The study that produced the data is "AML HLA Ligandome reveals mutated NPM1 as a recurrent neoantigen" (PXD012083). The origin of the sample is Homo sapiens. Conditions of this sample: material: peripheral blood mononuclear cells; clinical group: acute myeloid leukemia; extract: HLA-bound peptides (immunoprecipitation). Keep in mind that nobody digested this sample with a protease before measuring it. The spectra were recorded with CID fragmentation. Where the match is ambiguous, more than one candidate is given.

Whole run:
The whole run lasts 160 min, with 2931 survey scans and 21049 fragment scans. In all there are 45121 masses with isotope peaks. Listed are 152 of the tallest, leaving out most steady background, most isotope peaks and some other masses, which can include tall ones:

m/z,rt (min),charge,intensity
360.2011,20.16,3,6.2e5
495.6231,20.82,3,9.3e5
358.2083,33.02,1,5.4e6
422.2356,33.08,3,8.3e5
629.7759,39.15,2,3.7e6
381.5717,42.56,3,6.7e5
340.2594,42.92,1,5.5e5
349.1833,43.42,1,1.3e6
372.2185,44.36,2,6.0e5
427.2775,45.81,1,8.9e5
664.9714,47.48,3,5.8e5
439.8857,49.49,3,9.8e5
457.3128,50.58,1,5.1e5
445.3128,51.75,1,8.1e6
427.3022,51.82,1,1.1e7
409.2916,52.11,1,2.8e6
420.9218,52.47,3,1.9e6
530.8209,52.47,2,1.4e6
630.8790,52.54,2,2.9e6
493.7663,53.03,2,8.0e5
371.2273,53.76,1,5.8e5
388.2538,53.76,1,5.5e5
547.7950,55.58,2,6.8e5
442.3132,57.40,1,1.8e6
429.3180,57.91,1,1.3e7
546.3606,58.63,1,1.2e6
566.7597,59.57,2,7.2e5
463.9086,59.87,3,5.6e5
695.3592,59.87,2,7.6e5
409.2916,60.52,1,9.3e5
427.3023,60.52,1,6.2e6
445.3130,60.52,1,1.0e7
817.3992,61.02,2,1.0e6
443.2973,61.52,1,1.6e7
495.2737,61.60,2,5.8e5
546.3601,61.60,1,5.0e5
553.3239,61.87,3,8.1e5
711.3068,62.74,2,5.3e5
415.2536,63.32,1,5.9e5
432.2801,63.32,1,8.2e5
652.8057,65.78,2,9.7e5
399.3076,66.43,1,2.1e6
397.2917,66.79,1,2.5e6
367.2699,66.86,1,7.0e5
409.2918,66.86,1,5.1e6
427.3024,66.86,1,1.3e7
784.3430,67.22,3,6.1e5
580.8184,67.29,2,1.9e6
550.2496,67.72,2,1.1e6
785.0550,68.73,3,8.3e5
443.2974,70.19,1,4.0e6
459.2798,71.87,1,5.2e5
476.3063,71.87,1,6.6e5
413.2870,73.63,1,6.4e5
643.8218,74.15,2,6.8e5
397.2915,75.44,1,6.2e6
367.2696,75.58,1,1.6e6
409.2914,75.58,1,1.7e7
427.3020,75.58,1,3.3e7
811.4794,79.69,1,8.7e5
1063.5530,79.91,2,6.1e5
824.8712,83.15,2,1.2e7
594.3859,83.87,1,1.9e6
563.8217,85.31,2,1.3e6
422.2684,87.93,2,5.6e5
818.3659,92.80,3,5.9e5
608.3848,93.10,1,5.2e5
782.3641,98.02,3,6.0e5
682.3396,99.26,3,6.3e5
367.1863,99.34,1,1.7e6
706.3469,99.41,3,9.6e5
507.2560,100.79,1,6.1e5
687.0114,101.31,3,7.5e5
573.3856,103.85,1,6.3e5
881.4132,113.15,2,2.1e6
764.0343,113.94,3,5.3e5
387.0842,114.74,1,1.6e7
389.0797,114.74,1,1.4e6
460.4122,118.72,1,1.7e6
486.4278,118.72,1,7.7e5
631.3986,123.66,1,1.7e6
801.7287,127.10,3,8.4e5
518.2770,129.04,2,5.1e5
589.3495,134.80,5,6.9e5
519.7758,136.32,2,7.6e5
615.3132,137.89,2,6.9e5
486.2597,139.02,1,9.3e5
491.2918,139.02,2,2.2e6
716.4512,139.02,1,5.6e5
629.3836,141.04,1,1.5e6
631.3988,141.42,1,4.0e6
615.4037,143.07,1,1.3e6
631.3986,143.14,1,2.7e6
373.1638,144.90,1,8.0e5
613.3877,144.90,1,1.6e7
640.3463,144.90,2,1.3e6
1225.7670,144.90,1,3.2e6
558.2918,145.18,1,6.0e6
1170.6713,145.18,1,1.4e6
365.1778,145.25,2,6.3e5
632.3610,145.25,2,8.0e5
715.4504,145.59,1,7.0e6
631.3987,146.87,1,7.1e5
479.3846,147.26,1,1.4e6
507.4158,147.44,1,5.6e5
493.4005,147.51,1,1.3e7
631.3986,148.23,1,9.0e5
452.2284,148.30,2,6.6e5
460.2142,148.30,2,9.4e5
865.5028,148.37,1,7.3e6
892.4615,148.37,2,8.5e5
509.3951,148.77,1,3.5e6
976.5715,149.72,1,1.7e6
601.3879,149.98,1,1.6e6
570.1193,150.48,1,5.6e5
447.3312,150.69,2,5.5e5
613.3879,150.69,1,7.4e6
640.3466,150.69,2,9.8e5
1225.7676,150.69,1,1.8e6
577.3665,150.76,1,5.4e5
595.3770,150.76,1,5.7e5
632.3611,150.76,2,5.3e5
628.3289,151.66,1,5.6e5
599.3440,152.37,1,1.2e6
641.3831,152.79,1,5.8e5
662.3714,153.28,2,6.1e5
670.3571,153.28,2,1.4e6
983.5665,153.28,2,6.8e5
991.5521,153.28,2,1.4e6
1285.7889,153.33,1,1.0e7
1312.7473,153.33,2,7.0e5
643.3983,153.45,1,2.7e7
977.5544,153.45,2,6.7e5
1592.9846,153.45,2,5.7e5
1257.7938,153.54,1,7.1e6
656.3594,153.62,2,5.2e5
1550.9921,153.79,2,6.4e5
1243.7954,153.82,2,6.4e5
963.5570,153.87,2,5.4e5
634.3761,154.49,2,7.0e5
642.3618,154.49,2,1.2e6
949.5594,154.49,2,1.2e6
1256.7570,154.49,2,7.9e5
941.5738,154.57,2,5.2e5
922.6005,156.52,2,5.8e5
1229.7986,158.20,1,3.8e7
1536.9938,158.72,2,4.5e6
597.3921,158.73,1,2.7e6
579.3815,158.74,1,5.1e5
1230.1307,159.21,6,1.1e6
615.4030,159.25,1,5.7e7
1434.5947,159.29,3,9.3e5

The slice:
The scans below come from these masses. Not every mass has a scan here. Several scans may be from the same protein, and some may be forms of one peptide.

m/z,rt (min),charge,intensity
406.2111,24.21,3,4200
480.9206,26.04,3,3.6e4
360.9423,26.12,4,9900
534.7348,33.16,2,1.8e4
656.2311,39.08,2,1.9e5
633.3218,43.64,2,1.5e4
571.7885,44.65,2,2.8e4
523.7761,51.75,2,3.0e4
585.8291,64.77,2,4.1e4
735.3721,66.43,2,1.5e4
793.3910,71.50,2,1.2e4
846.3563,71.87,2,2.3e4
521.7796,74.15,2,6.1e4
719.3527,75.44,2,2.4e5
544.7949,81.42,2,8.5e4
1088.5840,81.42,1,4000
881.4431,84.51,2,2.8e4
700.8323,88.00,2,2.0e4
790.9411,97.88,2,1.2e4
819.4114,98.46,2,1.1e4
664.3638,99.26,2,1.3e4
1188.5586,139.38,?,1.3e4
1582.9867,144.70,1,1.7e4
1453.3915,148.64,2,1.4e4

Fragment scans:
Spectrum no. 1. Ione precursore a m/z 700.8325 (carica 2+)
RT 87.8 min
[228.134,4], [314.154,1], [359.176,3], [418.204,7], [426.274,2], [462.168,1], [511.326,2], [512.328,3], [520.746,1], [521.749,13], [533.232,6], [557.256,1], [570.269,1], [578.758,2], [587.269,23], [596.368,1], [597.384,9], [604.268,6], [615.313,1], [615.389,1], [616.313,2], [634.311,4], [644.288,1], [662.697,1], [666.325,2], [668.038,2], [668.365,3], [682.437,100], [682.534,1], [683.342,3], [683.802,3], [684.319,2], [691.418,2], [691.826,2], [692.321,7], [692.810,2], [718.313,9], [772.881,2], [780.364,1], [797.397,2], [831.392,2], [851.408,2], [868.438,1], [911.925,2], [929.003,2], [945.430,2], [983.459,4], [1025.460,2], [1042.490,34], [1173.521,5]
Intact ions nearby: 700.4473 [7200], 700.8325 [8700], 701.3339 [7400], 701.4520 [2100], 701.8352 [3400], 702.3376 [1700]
Match: PWKSNPSASSGPW [90%]
Interpreted peaks:
- 359.176: y3
- 533.232: y5
- 604.268: y6
- 797.397: b7
- 868.438: b8
- 1042.490: b10
- 521.749: b10++
- 780.364: b7-NH3
- 851.408: b8-NH3
- 1025.460: b10-NH3
- 691.826: precursor-H2O++
- 692.321: precursor-NH3++

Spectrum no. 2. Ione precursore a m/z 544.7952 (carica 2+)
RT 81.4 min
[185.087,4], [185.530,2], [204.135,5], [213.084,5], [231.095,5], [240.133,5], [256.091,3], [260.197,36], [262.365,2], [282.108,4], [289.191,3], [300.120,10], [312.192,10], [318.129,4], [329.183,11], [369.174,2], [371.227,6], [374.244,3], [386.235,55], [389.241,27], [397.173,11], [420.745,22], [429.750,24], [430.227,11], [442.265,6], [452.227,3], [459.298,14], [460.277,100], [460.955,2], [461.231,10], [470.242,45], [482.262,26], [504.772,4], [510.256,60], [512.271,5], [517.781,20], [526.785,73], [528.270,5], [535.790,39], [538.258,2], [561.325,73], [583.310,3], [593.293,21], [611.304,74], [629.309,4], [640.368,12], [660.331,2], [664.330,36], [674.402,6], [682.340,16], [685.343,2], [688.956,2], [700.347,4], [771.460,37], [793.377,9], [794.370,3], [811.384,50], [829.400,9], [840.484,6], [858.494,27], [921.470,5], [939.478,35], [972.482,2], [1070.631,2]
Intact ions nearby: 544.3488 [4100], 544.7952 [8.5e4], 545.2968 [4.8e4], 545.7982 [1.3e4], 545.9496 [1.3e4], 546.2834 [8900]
Match: ETSPLTAEKL [99%]
Interpreted peaks:
- 260.197: y2
- 389.241: y3
- 460.277: y4
- 561.325: y5
- 674.402: y6
- 771.460: y7
- 386.235: y7++
- 858.494: y8
- 429.750: y8++
- 231.095: b2
- 318.129: b3
- 528.270: b5
- 629.309: b6
- 700.347: b7
- 829.400: b8
- 371.227: y3-H2O
- 442.265: y4-H2O
- 840.484: y8-H2O
- 420.745: y8-H2O++
- 213.084: b2-H2O
- 300.120: b3-H2O
- 397.173: b4-H2O
- 510.256: b5-H2O
- 611.304: b6-H2O
- 682.340: b7-H2O
- 811.384: b8-H2O
- 939.478: b9-H2O
- 470.242: b9-H2O++
- 535.790: precursor-H2O++
- 312.192: PLT internal
- 329.183: AEK internal
- 430.227: TAEK internal
- 512.271: PLTAE internal
- 640.368: PLTAEK internal

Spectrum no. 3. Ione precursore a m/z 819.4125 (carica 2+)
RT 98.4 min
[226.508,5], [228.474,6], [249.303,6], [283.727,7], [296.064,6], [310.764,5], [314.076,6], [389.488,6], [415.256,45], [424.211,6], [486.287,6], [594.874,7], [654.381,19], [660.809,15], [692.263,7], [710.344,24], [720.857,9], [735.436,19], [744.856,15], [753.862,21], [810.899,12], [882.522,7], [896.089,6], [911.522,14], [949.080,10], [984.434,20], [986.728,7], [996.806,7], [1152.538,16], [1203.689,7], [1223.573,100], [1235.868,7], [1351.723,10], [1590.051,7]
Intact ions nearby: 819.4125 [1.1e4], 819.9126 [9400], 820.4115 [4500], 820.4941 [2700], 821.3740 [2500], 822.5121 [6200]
Match: AQSYGGYKEPAAPVSI [90%]
Interpreted peaks:
- 415.256: y4
- 486.287: y5
- 654.381: y7
- 911.522: y9
- 984.434: b9
- 1152.538: b11
- 1223.573: b12
- 660.809: b13++
- 710.344: b14++
- 753.862: b15++
- 744.856: b15-H2O++
- 810.899: precursor-NH3++

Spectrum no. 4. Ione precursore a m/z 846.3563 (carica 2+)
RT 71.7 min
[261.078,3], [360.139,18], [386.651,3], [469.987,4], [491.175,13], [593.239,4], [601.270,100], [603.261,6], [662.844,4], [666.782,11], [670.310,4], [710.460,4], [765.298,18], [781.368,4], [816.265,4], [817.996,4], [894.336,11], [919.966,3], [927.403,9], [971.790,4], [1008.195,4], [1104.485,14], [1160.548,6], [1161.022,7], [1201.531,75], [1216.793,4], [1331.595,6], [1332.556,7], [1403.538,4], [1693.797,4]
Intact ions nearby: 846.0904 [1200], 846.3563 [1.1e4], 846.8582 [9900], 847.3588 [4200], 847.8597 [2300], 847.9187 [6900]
Match: TEEMPPLEGDDDTSR [90%]
Interpreted peaks:
- 593.239: y5
- 765.298: y7
- 894.336: y8
- 1104.485: y10
- 1201.531: y11
- 601.270: y11++
- 1332.556: y12
- 666.782: y12++
- 360.139: b3
- 491.175: b4
- 927.403: b8

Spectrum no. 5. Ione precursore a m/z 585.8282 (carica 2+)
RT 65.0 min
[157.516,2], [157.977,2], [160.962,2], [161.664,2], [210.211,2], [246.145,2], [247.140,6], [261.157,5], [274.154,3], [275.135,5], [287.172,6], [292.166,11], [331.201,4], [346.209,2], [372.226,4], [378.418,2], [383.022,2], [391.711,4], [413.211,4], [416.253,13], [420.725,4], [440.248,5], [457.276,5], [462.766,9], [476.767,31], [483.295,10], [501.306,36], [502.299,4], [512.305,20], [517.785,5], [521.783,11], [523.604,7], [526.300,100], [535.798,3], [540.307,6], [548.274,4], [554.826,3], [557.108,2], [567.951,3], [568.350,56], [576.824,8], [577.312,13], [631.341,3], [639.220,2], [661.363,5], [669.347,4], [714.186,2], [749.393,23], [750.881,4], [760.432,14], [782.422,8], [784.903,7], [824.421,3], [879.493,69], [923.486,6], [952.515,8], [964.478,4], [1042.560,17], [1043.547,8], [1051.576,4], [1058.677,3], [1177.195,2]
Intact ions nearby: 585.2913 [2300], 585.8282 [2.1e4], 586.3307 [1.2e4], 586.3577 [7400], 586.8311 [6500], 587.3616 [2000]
Match: KYPIEHGIIT [90%]
Interpreted peaks:
- 540.307: y5
- 669.347: y6
- 782.422: y7
- 879.493: y8
- 440.248: y8++
- 1042.560: y9
- 521.783: y9++
- 292.166: b2
- 502.299: b4
- 631.341: b5
- 413.211: b7++
- 1051.576: b9
- 526.300: b9++
- 274.154: b2-H2O
- 275.135: b2-NH3
- 517.785: b9-NH3++
- 576.824: precursor-H2O++
- 577.312: precursor-NH3++

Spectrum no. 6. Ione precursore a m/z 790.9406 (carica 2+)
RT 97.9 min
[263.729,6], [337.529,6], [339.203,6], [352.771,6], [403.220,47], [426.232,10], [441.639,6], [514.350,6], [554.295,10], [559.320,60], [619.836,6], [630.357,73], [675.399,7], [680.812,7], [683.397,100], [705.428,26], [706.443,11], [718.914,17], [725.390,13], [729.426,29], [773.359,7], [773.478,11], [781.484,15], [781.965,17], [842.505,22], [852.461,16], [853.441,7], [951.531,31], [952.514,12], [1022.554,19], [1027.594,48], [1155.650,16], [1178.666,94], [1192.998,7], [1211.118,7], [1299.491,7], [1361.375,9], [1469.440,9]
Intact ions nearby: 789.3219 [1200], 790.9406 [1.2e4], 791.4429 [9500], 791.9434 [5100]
Match: SGAPLQGQLVARPSSI [99%]
Interpreted peaks:
- 403.220: y4
- 559.320: y5
- 630.357: y6
- 729.426: y7
- 842.505: y8
- 1027.594: y10
- 1155.650: y11
- 683.397: y13++
- 718.914: y14++
- 426.232: b5
- 554.295: b6
- 852.461: b9
- 951.531: b10
- 1022.554: b11
- 1178.666: b12
- 725.390: b15++
- 339.203: PLQ internal

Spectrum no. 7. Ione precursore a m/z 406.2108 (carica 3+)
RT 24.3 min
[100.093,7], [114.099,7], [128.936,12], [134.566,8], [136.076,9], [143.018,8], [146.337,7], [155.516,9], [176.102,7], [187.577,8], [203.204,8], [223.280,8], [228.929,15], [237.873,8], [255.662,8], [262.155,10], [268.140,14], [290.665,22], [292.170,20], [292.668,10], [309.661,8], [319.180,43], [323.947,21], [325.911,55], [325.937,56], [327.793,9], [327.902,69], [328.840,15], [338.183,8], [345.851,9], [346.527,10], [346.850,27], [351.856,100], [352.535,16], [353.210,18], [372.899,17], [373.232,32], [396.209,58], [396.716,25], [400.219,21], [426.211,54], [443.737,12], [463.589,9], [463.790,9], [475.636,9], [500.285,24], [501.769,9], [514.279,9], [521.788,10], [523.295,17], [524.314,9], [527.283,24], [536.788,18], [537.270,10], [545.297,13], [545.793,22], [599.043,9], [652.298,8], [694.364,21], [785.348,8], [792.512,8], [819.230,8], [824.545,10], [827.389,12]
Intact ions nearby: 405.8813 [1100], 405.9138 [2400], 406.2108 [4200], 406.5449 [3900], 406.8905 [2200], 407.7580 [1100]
Match: (-17.03)-QRSAPGGGGKRY [99%]
Interpreted peaks:
- 338.183: y2
- 523.295: y4
- 262.155: y4++
- 290.665: y5++
- 319.180: y6++
- 694.364: y7
- 396.209: y8++
- 268.140: b2
- 426.211: b4
- 136.076: immonium Y

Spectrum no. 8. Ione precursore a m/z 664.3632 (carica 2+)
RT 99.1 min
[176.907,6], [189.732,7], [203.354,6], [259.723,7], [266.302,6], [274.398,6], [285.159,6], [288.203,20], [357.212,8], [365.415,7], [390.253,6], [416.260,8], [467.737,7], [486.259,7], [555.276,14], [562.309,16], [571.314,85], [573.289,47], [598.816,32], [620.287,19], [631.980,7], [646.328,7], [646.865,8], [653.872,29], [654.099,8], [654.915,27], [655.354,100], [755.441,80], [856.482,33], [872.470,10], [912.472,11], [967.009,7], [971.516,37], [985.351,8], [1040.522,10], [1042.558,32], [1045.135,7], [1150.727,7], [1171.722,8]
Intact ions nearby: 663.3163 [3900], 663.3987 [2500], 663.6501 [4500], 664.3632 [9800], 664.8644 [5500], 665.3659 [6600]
Match: SVVADTPELQRI [99%]
Interpreted peaks:
- 288.203: y2
- 416.260: y3
- 755.441: y6
- 856.482: y7
- 971.516: y8
- 486.259: y8++
- 1042.558: y9
- 571.314: y10++
- 357.212: b4
- 573.289: b6
- 912.472: b9
- 1040.522: b10
- 598.816: b11++
- 562.309: y10-H2O++
- 555.276: b6-H2O
- 655.354: precursor-H2O++

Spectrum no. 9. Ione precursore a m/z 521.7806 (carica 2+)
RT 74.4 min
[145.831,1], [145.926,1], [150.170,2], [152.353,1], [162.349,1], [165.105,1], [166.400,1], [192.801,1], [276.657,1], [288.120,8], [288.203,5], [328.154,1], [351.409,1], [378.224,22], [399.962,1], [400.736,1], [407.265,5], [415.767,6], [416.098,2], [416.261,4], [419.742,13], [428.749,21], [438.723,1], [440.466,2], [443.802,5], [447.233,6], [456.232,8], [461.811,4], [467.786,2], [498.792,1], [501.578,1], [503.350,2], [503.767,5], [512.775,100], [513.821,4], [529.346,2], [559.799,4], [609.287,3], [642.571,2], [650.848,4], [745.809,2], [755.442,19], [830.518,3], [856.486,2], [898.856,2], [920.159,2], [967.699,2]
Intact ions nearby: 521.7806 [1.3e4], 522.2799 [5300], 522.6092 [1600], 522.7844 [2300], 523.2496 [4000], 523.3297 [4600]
Relative to scan 8, this peptide measures about 285.17 Da lighter. Shared peaks include that scan's y2, y3, y6 and y7. Moved by the same mass, divided by the ion's charge: scan 8's b6 to 288.120 (b3 here), b11++ to 456.232 (b8++ here).
Match: ADTPELQRI [98%]
Interpreted peaks:
- 288.203: y2
- 416.261: y3
- 529.346: y4
- 755.442: y6
- 378.224: y6++
- 856.486: y7
- 428.749: y7++
- 288.120: b3
- 456.232: b8++
- 419.742: y7-H2O++
- 609.287: b6-H2O
- 512.775: precursor-H2O++

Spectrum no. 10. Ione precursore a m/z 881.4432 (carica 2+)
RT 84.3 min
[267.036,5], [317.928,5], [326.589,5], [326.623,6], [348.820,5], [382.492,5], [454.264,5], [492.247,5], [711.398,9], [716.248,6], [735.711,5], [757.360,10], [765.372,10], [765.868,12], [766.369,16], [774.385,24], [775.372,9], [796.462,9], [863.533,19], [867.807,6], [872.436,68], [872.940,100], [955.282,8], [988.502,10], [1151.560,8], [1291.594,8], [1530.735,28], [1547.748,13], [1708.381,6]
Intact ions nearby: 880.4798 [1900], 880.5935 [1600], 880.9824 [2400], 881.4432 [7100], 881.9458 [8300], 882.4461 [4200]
Match: QPVAQSYGGYKEPAAPV [90%]
Interpreted peaks:
- 454.264: y5
- 711.398: y7
- 988.502: y10
- 1151.560: y11
- 774.385: b7
- 1547.748: b15
- 757.360: b7-NH3
- 1291.594: b12-NH3
- 1530.735: b15-NH3
- 765.372: b15-H2O++
- 765.868: b15-NH3++
- 872.436: precursor-H2O++
- 872.940: precursor-NH3++
- 766.369: b15-NH3++ M+1

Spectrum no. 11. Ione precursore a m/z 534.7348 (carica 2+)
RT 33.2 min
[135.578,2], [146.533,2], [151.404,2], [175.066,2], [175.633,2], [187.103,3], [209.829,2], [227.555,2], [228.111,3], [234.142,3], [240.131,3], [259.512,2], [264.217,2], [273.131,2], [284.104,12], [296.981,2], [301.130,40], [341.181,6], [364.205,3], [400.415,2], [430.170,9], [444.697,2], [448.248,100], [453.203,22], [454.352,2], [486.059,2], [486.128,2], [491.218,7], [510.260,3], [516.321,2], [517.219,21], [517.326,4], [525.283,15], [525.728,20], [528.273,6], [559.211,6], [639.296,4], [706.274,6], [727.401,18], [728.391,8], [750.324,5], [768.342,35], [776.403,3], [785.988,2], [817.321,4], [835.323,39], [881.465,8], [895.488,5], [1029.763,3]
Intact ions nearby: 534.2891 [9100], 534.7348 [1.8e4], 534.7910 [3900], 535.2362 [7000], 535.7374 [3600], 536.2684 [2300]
Match: YHEEFEKS [99%]
Interpreted peaks:
- 234.142: y2
- 510.260: y4
- 639.296: y5
- 768.342: y6
- 453.203: y7++
- 301.130: b2
- 430.170: b3
- 559.211: b4
- 706.274: b5
- 835.323: b6
- 750.324: y6-H2O
- 444.697: y7-NH3++
- 817.321: b6-H2O
- 273.131: a2
- 525.728: precursor-H2O++

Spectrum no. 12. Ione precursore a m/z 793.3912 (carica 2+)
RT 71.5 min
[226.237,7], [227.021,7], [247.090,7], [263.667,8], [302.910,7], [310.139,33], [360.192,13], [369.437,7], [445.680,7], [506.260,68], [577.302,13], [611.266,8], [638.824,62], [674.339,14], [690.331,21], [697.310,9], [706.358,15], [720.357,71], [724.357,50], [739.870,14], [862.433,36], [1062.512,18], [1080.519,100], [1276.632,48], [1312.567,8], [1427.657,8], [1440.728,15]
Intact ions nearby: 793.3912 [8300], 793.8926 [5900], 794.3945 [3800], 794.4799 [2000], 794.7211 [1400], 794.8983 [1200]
Match: (-17.03)-QQPHHIPTSAPVYQ [90%]
Interpreted peaks:
- 310.139: y2
- 506.260: y4
- 577.302: y5
- 862.433: y8
- 611.266: b5
- 724.357: b6
- 1080.519: b10
- 1276.632: b12
- 638.824: b12++
- 720.357: b13++
- 1062.512: b10-H2O
- 360.192: PVY internal

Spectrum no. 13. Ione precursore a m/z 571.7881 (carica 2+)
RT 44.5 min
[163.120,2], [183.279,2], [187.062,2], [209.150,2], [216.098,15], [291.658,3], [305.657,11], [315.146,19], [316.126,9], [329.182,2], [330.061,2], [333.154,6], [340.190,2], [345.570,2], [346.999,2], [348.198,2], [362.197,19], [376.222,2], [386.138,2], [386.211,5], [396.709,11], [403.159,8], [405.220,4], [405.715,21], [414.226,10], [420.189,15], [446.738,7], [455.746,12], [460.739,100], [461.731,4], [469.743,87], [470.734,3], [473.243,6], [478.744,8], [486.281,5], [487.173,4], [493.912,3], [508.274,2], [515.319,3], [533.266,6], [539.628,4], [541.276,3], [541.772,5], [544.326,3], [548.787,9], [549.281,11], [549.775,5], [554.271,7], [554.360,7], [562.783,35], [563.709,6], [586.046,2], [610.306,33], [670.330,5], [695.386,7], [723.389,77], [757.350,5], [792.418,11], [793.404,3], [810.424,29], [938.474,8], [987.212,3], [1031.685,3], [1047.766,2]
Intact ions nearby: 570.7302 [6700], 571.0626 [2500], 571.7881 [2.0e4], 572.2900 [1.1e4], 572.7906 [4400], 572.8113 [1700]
Match: RTQSHISQW [99%]
Interpreted peaks:
- 333.154: y2
- 420.189: y3
- 533.266: y4
- 670.330: y5
- 757.350: y6
- 386.211: b3
- 473.243: b4
- 610.306: b5
- 305.657: b5++
- 723.389: b6
- 362.197: b6++
- 810.424: b7
- 405.715: b7++
- 938.474: b8
- 469.743: b8++
- 315.146: y2-H2O
- 316.126: y2-NH3
- 403.159: y3-NH3
- 792.418: b7-H2O
- 793.404: b7-NH3
- 396.709: b7-H2O++
- 460.739: b8-H2O++
- 562.783: precursor-H2O++
- 216.098: QS internal
- 329.182: ISQ internal

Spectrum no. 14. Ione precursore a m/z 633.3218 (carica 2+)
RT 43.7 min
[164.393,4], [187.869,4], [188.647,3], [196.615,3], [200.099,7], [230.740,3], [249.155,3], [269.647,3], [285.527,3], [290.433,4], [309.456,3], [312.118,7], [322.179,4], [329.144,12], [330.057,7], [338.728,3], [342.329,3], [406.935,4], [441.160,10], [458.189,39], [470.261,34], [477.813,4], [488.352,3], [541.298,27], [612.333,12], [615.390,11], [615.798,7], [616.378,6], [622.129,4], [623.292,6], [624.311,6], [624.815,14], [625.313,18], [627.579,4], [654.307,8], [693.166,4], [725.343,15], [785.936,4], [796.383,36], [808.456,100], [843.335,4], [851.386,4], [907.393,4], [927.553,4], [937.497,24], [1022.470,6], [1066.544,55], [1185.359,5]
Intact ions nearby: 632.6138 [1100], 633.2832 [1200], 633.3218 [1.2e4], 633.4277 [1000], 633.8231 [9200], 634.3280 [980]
Match: AQEEPVAAPEPK [99%]
Interpreted peaks:
- 470.261: y4
- 541.298: y5
- 612.333: y6
- 808.456: y8
- 937.497: y9
- 1066.544: y10
- 329.144: b3
- 458.189: b4
- 654.307: b6
- 725.343: b7
- 796.383: b8
- 1022.470: b10
- 312.118: b3-NH3
- 441.160: b4-NH3
- 624.311: precursor-H2O++
- 624.815: precursor-NH3++
- 625.313: precursor-NH3++ M+1

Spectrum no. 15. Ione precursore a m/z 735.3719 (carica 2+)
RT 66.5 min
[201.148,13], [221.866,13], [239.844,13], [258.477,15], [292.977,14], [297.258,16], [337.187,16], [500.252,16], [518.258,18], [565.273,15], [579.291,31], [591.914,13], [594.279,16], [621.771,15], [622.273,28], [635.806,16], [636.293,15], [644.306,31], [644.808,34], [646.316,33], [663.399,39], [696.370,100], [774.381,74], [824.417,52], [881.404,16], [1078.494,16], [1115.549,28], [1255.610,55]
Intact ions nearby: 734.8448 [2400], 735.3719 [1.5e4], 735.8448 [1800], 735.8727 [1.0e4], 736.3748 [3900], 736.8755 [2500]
Match: SAPVYQQPQQQPV [90%]
Interpreted peaks:
- 696.370: y6
- 824.417: y7
- 1115.549: y9
- 518.258: b5
- 646.316: b6
- 774.381: b7
- 1255.610: b11
- 337.187: b4-H2O
- 500.252: b5-H2O
- 579.291: PQQQP internal

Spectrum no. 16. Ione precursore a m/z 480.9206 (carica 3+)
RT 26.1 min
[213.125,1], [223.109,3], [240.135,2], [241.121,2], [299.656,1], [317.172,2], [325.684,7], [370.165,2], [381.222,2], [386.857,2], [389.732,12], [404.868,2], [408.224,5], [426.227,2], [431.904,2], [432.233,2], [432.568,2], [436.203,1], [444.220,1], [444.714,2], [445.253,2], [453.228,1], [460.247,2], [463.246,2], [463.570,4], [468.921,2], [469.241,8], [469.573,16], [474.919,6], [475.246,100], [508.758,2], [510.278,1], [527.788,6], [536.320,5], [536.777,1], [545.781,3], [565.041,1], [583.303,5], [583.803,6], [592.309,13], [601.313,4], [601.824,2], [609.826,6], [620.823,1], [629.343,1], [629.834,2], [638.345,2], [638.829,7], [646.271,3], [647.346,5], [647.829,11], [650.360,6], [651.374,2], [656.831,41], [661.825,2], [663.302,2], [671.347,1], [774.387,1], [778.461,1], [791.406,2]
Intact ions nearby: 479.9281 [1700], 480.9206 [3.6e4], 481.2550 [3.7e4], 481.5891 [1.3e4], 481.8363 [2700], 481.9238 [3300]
Match: KEEFEKNKGKGF [99%]
Interpreted peaks:
- 223.109: y2
- 408.224: y4
- 536.320: y5
- 650.360: y6
- 325.684: y6++
- 778.461: y7
- 389.732: y7++
- 527.788: y9++
- 592.309: y10++
- 656.831: y11++
- 663.302: b5
- 791.406: b6
- 453.228: b7++
- 545.781: b9++
- 609.826: b10++
- 638.345: b11++
- 317.172: y6-NH3++
- 381.222: y7-NH3++
- 445.253: y8-H2O++
- 583.303: y10-H2O++
- 583.803: y10-NH3++
- 647.829: y11-H2O++
- 240.135: b2-H2O
- 241.121: b2-NH3
- 370.165: b3-NH3
- 646.271: b5-NH3
- 444.220: b7-H2O++
- 444.714: b7-NH3++
- 508.758: b8-NH3++
- 536.777: b9-H2O++
- 601.313: b10-NH3++
- 629.343: b11-H2O++
- 629.834: b11-NH3++
- 474.919: precursor-H2O+++
- 475.246: precursor-NH3+++

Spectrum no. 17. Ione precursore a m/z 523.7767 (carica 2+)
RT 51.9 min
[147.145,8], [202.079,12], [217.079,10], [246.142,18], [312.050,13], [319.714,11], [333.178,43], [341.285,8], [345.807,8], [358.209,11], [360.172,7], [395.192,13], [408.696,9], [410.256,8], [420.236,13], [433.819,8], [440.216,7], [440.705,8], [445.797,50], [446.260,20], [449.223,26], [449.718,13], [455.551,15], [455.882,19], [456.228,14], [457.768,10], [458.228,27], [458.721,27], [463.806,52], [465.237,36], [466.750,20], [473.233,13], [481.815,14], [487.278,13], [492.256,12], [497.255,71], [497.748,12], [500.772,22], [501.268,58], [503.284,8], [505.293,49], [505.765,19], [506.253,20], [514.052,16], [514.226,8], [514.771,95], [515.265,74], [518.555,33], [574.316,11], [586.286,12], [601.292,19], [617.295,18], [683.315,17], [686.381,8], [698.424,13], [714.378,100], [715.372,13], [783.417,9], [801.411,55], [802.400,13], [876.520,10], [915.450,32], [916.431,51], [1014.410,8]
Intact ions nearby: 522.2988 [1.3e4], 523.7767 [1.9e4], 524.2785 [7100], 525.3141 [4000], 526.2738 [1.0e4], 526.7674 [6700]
Match: KTQDQISNI [99%]
Interpreted peaks:
- 246.142: y2
- 333.178: y3
- 446.260: y4
- 574.316: y5
- 358.209: b3
- 473.233: b4
- 601.292: b5
- 714.378: b6
- 801.411: b7
- 915.450: b8
- 458.228: b8++
- 449.223: b8-H2O++
- 449.718: b8-NH3++
- 686.381: a6
- 514.771: precursor-H2O++
- 515.265: precursor-NH3++

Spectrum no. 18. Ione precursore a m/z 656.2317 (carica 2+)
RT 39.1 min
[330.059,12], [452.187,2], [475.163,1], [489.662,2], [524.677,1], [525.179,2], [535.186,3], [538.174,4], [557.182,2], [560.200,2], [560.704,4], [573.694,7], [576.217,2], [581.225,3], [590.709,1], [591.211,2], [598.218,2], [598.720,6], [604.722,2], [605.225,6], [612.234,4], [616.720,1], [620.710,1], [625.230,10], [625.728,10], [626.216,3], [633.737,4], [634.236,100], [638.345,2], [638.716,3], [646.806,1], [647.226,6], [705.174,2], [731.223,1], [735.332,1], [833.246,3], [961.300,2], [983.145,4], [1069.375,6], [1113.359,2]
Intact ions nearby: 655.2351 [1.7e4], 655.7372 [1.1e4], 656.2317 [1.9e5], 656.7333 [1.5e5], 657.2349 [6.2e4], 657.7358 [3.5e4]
Match: not identified

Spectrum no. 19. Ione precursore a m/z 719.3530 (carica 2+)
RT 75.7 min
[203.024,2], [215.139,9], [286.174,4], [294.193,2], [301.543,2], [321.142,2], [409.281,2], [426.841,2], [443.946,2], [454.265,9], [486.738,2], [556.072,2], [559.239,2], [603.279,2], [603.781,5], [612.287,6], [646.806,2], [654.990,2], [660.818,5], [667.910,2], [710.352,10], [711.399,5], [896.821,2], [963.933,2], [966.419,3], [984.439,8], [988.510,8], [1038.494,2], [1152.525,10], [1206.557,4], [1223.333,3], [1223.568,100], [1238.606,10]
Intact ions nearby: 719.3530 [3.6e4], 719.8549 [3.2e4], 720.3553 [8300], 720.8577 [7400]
Compared with scan 3, the neutral mass is about 200.12 Da lighter. Recurring here: scan 3's b9, b11, b12 and b13++. Shifted by that mass: that scan's y4 to 215.139 (y2 here), y5 to 286.174 (y3 here), y7 to 454.265 (y5 here), y9 to 711.399 (y7 here).
Match: AQSYGGYKEPAAPV [99%]
Interpreted peaks:
- 215.139: y2
- 286.174: y3
- 454.265: y5
- 711.399: y7
- 988.510: y10
- 1238.606: y12
- 984.439: b9
- 1152.525: b11
- 1223.568: b12
- 612.287: b12++
- 660.818: b13++
- 966.419: b9-H2O
- 1206.557: b12-NH3
- 603.279: b12-H2O++
- 603.781: b12-NH3++
- 710.352: precursor-H2O++

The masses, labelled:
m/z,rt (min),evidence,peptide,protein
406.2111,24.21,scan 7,(-17.03)-QRSAPGGGGKRY,LASP1
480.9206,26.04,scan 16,KEEFEKNKGKGF,LASP1
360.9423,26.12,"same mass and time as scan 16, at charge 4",KEEFEKNKGKGF,LASP1
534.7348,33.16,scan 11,YHEEFEKS,LASP1
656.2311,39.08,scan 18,not assigned,-
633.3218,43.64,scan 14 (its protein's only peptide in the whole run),AQEEPVAAPEPK,SRRM1 (rests on one peptide)
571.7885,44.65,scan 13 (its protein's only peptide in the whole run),RTQSHISQW,CTIF (rests on one peptide)
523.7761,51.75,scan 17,KTQDQISNI,LASP1
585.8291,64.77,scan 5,KYPIEHGIIT,ACTC1 (or a close relative)
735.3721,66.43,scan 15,SAPVYQQPQQQPV,LASP1
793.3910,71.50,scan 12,(-17.03)-QQPHHIPTSAPVYQ,LASP1
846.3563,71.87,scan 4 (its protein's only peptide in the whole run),TEEMPPLEGDDDTSR,HSP90AA1 (or a close relative) (rests on one peptide)
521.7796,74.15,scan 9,ADTPELQRI,LASP1 (or a close relative)
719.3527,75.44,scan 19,AQSYGGYKEPAAPV,LASP1
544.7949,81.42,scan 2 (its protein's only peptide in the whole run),ETSPLTAEKL,CCND2 (rests on one peptide)
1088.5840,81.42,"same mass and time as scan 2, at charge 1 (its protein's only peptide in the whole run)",ETSPLTAEKL,CCND2 (rests on one peptide)
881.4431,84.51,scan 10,QPVAQSYGGYKEPAAPV,LASP1
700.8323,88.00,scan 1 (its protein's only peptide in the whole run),PWKSNPSASSGPW,CHAMP1 (rests on one peptide)
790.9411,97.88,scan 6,SGAPLQGQLVARPSSI,SDCBP
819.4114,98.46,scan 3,AQSYGGYKEPAAPVSI,LASP1
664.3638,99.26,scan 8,SVVADTPELQRI,LASP1
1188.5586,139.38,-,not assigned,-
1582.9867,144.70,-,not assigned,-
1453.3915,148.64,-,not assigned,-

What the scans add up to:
- Scans 3, 7, 8, 9, 10, 11, 12, 15, 16, 17 and 19: 11 peptides of LIM and SH3 domain protein 1 (LASP1, Q14847). These scans cover residues 87-110, 112-120, 122-129 and 159-207 of its 261 residues. 1 of the peptides could also come from a close relative.